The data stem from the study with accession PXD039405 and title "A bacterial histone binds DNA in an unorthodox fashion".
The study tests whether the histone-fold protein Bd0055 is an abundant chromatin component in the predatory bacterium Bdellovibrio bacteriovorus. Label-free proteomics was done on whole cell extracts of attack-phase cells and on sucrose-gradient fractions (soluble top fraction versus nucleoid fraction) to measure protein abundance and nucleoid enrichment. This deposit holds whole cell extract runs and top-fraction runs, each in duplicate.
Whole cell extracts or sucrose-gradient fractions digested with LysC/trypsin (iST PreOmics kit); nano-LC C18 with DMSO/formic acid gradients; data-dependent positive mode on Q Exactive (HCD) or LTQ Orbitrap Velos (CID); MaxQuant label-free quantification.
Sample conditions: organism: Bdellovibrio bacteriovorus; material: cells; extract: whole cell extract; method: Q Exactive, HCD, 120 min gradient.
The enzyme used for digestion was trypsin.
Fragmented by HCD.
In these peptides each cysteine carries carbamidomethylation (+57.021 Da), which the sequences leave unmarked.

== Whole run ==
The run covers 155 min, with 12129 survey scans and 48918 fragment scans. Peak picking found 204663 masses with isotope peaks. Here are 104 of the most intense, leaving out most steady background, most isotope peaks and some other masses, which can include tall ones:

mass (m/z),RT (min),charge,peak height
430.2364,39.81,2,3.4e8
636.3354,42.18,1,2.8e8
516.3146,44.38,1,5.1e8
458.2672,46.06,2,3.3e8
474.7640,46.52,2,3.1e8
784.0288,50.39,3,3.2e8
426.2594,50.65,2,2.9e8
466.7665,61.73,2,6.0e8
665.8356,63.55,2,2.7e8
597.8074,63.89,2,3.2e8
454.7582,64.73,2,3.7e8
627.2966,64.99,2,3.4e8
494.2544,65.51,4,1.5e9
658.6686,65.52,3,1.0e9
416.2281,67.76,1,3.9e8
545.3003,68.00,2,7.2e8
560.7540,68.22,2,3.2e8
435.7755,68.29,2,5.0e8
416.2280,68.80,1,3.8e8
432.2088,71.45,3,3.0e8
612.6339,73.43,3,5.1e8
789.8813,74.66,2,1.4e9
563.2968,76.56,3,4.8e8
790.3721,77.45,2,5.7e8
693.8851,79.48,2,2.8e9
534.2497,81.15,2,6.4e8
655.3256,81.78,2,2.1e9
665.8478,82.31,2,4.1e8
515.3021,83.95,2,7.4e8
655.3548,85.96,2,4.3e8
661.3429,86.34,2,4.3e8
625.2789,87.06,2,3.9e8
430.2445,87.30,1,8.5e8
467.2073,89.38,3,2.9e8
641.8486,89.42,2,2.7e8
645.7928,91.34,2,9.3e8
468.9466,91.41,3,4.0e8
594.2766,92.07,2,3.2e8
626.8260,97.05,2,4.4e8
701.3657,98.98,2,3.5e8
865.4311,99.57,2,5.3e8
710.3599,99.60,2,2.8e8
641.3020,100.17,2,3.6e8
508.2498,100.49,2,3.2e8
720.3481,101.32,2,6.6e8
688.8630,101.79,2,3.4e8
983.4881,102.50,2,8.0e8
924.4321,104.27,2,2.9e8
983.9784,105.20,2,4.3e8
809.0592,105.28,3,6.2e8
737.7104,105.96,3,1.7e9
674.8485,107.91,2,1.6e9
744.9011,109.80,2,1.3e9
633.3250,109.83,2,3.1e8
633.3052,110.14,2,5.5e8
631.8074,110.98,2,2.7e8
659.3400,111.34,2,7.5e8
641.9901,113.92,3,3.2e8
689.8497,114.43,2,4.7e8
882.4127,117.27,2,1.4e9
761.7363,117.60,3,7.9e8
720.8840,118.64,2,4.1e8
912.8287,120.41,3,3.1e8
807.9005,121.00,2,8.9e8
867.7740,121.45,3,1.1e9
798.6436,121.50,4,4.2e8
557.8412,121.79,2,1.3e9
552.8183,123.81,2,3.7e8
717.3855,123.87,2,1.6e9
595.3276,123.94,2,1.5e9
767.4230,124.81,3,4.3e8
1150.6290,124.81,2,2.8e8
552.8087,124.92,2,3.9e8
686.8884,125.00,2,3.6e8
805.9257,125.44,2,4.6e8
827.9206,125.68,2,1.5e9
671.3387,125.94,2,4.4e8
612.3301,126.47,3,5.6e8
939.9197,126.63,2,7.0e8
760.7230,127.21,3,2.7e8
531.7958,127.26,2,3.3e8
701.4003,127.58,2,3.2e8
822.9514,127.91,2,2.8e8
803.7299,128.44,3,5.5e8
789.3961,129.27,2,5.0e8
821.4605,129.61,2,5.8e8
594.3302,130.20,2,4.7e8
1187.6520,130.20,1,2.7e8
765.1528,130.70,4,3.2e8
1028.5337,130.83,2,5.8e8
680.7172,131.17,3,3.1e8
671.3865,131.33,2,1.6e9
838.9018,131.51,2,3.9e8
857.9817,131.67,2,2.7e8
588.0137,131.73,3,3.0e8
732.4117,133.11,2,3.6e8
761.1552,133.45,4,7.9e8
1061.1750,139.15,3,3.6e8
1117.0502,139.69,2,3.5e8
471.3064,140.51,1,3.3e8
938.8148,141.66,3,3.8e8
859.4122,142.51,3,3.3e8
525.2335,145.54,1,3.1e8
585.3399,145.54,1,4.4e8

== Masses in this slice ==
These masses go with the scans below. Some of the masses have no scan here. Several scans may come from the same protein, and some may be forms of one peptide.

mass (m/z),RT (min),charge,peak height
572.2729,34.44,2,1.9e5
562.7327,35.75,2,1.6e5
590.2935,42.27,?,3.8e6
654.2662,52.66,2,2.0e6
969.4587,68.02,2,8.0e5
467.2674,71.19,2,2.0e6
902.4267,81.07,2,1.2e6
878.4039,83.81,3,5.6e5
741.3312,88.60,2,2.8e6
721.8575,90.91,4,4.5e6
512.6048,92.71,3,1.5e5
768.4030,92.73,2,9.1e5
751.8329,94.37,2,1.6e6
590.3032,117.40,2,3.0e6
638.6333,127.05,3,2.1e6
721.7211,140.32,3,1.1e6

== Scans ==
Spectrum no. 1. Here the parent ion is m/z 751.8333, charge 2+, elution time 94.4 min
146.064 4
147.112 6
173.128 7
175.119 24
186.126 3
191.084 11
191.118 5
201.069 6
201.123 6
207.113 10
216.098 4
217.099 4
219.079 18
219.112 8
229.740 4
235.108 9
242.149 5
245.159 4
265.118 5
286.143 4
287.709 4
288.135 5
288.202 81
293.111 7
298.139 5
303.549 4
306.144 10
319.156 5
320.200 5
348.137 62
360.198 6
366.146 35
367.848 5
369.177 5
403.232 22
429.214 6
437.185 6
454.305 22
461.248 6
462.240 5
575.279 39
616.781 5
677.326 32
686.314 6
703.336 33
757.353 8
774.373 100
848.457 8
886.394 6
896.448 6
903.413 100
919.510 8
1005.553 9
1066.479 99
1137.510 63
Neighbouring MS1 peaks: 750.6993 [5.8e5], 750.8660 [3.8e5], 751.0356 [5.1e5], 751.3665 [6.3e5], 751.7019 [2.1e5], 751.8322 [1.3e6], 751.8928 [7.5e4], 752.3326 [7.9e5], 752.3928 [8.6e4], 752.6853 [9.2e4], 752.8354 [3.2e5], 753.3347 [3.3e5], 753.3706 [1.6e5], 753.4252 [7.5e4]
Labelled peaks: y1 at 175.119, y2 at 288.202, y3 at 403.232, y5 at 575.279, y6 at 703.336, y7 at 774.373, y8 at 903.413, y9 at 1066.479, y10 at 1137.510, y12^2+ at 686.314, b2 at 219.079, b3 at 366.146, b4 at 437.185, y7-17 at 757.353, y8-17 at 886.394, b2-18 at 201.069, b3-18 at 348.137, a2 at 191.084, internal FA-28 at 191.118, internal SF-28 at 207.113, internal SF-18 at 217.099, internal FA at 219.112, internal SF at 235.108, internal YE-28 at 265.118, internal SFA-18 at 288.135, internal YE at 293.111, internal SFA at 306.144
Matches: {"MSFAYEAQGDDLR": "99%"}
From: Uncharacterized protein (Bd3761, Q6MH04)

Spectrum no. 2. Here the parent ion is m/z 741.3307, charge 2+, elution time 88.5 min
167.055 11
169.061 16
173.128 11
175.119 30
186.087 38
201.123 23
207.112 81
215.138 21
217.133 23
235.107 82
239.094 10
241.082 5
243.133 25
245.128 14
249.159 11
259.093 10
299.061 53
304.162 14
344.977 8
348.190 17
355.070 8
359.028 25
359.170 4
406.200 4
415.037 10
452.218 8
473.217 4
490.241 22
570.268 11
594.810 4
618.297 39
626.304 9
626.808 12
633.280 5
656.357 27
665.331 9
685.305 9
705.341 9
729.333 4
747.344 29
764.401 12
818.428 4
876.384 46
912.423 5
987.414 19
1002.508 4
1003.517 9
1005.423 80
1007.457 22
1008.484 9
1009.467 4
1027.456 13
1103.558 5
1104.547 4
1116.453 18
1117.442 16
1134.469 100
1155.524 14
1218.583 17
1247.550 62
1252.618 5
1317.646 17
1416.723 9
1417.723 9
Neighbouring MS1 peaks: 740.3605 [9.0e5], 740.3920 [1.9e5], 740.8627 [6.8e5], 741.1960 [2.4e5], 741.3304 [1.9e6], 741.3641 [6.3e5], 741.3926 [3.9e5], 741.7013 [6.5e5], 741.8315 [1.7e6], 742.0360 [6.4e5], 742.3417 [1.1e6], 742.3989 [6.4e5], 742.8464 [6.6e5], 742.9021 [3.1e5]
Labelled peaks: y1 at 175.119, y2 at 304.162, y3 at 490.241, y4 at 618.297, y5 at 747.344, y6 at 876.384, y7 at 1005.423, y8 at 1134.469, y9 at 1247.550, b2 at 235.107, b3 at 348.190, y3-17 at 473.217, y5-18 at 729.333, y7-18 at 987.414, y8-18 at 1116.453, y8-17 at 1117.442, a2 at 207.112, internal LE-28 at 215.138, internal EE-18 at 241.082, internal LE at 243.133, internal EE at 259.093, internal YLE at 406.200
Matches: {"AYLEEEEQWER": "99%"}
From: Uncharacterized protein (Bd2187, Q6ML35)

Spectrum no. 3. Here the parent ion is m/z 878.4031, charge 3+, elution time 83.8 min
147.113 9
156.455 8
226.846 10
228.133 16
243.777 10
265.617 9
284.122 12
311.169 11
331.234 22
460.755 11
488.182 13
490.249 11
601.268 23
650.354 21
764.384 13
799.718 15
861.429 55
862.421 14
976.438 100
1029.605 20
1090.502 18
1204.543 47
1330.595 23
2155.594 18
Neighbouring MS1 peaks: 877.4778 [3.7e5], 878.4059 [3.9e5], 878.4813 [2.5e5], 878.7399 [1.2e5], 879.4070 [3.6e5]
Labelled peaks: y1 at 147.113, y4 at 490.249, y8 at 861.429, y10 at 1090.502, y11 at 1204.543, b8 at 976.438, b12 at 1330.595, internal GAV at 228.133, internal PEG at 284.122
Matches: {"TRPDIYDDPEGAVNNDGNTVDVEK": "90%"}
From: Flagellar basal body rod protein FlgB (flgB, Q6MHX7)

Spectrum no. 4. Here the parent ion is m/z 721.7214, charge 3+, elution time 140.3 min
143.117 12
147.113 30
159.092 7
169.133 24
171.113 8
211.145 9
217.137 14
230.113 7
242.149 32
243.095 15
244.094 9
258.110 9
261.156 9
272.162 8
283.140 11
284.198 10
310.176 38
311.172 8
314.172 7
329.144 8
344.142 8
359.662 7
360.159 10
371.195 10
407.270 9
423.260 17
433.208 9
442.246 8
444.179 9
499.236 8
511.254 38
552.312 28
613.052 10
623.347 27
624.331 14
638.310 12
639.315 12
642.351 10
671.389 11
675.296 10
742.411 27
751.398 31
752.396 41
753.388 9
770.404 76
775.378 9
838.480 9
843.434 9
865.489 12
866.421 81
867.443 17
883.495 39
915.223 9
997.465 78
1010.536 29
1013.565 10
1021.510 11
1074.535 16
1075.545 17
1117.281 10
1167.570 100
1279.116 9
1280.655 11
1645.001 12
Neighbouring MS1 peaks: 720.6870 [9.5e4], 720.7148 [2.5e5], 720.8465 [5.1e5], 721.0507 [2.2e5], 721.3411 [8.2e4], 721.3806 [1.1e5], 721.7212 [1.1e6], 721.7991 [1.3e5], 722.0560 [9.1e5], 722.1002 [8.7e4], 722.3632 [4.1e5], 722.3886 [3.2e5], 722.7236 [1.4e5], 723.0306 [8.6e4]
Labelled peaks: y1 at 147.113, y2 at 310.176, y3 at 423.260, y6 at 751.398, y7 at 866.421, y8 at 997.465, y8^2+ at 499.236, y10 at 1167.570, y11 at 1280.655, b2 at 242.149, b8 at 770.404, b9 at 883.495, b3-18 at 311.172, b7-17 at 624.331, b8-18 at 752.396, a8 at 742.411, internal LG-28 at 143.117, internal LG at 171.113, internal DQ at 244.094, internal GAE at 258.110, internal SAL at 272.162, internal LLG at 284.198, internal AEL at 314.172, internal QAE at 329.144, internal LMD at 360.159, internal LGAE at 371.195
Matches: {"LQSALGAELLGLMDQAELYK": "90%"}
From: Uncharacterized protein (Bd3761, Q6MH04)

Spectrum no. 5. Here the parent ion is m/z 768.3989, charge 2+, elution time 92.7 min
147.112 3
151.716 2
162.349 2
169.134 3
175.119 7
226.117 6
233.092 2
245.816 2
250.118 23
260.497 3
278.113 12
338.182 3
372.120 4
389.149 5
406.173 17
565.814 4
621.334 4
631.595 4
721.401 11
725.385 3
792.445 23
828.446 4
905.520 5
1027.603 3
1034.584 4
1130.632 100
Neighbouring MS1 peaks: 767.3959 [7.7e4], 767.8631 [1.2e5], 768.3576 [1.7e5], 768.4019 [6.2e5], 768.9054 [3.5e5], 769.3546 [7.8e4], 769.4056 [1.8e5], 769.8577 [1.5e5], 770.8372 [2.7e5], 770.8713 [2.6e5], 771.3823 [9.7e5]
Labelled peaks: y1 at 175.119, y2 at 338.182, y6 at 721.401, y7 at 792.445, y8 at 905.520, y10 at 1130.632, y10^2+ at 565.814, b2 at 278.113, b3 at 406.173, y11-17^2+ at 621.334, b3-17 at 389.149, a2 at 250.118, internal QP at 226.117
Matches: {"NYQPQIAAQALYR": "99%"}
From: Uncharacterized protein (Bd3761, Q6MH04)

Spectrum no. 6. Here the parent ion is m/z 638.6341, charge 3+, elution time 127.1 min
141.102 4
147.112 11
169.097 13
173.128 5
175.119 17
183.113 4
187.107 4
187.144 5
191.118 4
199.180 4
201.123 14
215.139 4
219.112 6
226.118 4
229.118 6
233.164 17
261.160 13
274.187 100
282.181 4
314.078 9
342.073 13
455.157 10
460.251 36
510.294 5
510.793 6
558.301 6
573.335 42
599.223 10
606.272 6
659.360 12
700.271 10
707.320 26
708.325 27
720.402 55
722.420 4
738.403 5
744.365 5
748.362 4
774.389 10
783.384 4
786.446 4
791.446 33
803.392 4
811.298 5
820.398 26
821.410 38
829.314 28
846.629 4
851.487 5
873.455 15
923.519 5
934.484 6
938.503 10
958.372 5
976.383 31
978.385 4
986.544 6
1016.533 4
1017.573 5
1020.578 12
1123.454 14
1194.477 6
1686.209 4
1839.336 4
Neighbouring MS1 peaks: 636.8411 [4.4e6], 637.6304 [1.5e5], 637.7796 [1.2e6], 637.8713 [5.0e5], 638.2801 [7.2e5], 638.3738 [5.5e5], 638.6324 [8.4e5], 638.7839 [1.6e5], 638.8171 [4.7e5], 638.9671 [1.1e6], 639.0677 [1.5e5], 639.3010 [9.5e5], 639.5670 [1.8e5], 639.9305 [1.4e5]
Labelled peaks: y1 at 175.119, y2 at 274.187, y4 at 460.251, y5 at 573.335, y6 at 720.402, y7 at 791.446, y8 at 938.503, b5 at 599.223, b6 at 700.271, b7 at 829.314, b8 at 976.383, b9 at 1123.454, b10 at 1194.477, b7-18 at 811.298, b8-18 at 958.372, internal FA-28 at 191.118, internal FA at 219.112, internal FL-28 at 233.164, internal FL at 261.160
Matches: {"MNSHETEFFAFLADVR": "99%"}
From: Uncharacterized protein (Bd3761, Q6MH04)

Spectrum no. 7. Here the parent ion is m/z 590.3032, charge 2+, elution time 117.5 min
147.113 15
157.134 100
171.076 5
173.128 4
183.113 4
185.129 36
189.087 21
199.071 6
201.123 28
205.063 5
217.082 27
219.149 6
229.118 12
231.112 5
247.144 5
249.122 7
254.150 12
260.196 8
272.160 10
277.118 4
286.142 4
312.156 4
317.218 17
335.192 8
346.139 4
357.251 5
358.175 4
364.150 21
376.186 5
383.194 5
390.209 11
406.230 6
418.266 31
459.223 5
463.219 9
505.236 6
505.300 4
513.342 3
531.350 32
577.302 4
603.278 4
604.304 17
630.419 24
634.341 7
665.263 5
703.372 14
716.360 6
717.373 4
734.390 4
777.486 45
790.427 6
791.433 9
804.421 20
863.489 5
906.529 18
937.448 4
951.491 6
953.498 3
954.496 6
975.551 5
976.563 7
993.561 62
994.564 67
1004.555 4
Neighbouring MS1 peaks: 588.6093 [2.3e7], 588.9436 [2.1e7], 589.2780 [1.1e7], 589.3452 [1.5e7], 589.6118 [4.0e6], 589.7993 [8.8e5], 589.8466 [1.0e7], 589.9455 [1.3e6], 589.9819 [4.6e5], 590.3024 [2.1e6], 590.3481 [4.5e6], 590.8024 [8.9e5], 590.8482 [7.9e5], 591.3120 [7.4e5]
Labelled peaks: y3 at 390.209, y4 at 505.236, y5 at 604.304, y6 at 703.372, y7 at 804.421, y8 at 951.491, b2 at 229.118, b3 at 376.186, b3-18 at 358.175, b4-18 at 459.223, a2 at 201.123
Matches: {"DLFTVVDSQR": "90%"}
From: Uncharacterized protein (Bd3761, Q6MH04)

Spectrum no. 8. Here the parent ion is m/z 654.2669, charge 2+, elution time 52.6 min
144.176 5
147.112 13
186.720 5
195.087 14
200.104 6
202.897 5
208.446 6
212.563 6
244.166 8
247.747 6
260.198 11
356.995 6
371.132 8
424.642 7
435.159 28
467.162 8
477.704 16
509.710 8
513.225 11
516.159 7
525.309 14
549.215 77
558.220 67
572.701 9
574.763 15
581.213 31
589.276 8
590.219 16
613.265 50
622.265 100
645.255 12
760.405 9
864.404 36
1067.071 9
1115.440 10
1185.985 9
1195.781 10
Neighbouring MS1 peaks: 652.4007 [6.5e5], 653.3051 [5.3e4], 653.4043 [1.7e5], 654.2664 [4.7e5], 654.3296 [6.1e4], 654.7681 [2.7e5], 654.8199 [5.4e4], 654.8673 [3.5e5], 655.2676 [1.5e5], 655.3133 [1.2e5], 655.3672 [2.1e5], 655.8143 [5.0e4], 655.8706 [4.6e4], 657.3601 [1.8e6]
Labelled peaks: none
Matches: not identified

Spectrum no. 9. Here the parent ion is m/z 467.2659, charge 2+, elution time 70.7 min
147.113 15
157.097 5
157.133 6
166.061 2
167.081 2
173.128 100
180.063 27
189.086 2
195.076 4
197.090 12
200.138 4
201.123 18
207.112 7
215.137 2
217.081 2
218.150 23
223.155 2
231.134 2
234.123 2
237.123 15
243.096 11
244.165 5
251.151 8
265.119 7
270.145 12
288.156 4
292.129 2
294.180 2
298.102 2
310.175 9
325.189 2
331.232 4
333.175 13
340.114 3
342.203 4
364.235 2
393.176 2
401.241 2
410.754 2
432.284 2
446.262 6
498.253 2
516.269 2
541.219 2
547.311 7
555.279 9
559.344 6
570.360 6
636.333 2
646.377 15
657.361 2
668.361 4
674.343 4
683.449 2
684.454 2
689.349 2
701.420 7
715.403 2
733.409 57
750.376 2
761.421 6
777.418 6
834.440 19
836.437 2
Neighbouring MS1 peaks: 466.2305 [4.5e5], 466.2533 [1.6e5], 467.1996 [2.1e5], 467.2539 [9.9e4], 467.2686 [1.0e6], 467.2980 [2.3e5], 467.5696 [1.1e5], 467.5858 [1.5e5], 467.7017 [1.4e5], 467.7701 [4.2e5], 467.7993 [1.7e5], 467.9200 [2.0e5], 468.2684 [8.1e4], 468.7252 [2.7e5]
Labelled peaks: y1 at 147.113, y2 at 218.150, y3 at 333.175, y4 at 446.262, y5 at 559.344, y6 at 646.377, y7 at 733.409, b2 at 201.123, b3 at 288.156, y2-18 at 200.138, y7-18 at 715.403, b3-18 at 270.145, a2 at 173.128, internal LLD at 342.203, internal SSLL at 401.241
Matches: {"TVSSLLDAK": "99%"}
From: Uncharacterized protein (Bd3761, Q6MH04)

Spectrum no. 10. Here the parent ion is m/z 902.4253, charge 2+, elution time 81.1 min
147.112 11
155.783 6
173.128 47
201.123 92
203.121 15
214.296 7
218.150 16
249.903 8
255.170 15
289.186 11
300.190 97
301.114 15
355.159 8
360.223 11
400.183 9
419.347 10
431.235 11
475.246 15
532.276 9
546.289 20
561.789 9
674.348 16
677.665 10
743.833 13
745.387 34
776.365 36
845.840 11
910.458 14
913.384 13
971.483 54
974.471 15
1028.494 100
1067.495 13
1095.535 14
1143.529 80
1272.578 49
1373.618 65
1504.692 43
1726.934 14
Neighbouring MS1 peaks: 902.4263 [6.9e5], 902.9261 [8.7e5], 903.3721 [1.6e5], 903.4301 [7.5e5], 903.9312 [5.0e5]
Labelled peaks: y1 at 147.112, y2 at 218.150, y3 at 289.186, y4 at 360.223, y5 at 475.246, y6 at 546.289, y7 at 674.348, y8 at 745.387, y10 at 971.483, y11 at 1028.494, y12 at 1143.529, y13 at 1272.578, y14 at 1373.618, b2 at 201.123, b3 at 300.190, b4 at 431.235, b5 at 532.276, b7 at 776.365, y15-18^2+ at 743.833, a2 at 173.128, internal GPEA at 355.159, internal EAQA at 400.183
Matches: {"SIVMTEDGPEAQADAAAK": "99%"}
From: Uncharacterized protein (Bd2187, Q6ML35)

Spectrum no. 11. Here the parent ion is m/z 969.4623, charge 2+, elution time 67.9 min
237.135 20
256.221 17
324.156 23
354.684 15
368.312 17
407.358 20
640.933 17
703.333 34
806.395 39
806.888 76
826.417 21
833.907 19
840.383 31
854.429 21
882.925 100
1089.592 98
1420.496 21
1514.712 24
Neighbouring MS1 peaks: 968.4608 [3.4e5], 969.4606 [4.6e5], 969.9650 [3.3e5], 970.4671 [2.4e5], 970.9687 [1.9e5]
Labelled peaks: none
Matches: unidentified

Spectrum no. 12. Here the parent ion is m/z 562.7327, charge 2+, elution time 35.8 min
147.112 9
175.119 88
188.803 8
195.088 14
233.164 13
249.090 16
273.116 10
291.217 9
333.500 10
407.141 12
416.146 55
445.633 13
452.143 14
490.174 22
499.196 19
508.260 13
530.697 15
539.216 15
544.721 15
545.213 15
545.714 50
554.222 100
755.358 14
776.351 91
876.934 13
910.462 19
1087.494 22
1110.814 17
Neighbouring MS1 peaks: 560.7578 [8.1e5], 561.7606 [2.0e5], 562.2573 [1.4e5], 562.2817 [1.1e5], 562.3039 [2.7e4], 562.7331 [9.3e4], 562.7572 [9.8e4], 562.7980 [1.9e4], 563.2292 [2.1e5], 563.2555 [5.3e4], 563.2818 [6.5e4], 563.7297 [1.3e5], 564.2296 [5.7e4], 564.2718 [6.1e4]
Labelled peaks: none
Matches: no peptide assigned

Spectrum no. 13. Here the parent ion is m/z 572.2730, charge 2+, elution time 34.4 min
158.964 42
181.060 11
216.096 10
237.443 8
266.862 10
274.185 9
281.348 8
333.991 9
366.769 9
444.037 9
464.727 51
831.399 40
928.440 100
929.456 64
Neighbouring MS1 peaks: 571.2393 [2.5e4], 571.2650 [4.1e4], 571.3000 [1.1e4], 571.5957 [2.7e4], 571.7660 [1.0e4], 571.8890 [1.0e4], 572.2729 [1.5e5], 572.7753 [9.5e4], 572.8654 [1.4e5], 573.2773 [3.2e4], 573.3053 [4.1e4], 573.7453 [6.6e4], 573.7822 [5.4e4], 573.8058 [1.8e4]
Labelled peaks: y2 at 274.185, y7 at 831.399, y8 at 928.440, y8^2+ at 464.727, b2 at 216.096
Matches: {"SQPDENQAVR": "90%"}
From: Uncharacterized protein (Bd3761, Q6MH04)

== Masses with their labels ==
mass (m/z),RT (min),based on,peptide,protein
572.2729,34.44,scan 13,SQPDENQAVR,Uncharacterized protein (Q6MH04)
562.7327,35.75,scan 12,unassigned,-
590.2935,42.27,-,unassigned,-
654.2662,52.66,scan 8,unassigned,-
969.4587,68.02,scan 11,unassigned,-
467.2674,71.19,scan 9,TVSSLLDAK,Uncharacterized protein (Q6MH04)
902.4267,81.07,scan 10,SIVMTEDGPEAQADAAAK,Uncharacterized protein (Q6ML35)
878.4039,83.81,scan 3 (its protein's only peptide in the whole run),TRPDIYDDPEGAVNNDGNTVDVEK,flgB (rests on one peptide)
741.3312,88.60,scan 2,AYLEEEEQWER,Uncharacterized protein (Q6ML35)
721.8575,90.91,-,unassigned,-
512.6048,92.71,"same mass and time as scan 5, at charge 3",NYQPQIAAQALYR,Uncharacterized protein (Q6MH04)
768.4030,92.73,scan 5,NYQPQIAAQALYR,Uncharacterized protein (Q6MH04)
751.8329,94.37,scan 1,MSFAYEAQGDDLR,Uncharacterized protein (Q6MH04)
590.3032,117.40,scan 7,DLFTVVDSQR,Uncharacterized protein (Q6MH04)
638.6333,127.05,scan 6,MNSHETEFFAFLADVR,Uncharacterized protein (Q6MH04)
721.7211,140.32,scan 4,LQSALGAELLGLMDQAELYK,Uncharacterized protein (Q6MH04)

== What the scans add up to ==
- Scans 1, 4, 5, 6, 7, 9 and 13: 7 peptides of Uncharacterized protein (Bd3761, Q6MH04). These scans cover residues 22-31, 103-137, 255-264, 269-288 and 295-310 of its 370 residues.
- Scans 2 and 10: 2 peptides of Uncharacterized protein (Bd2187, Q6ML35). These scans cover residues 69-79 and 94-111 of its 265 residues.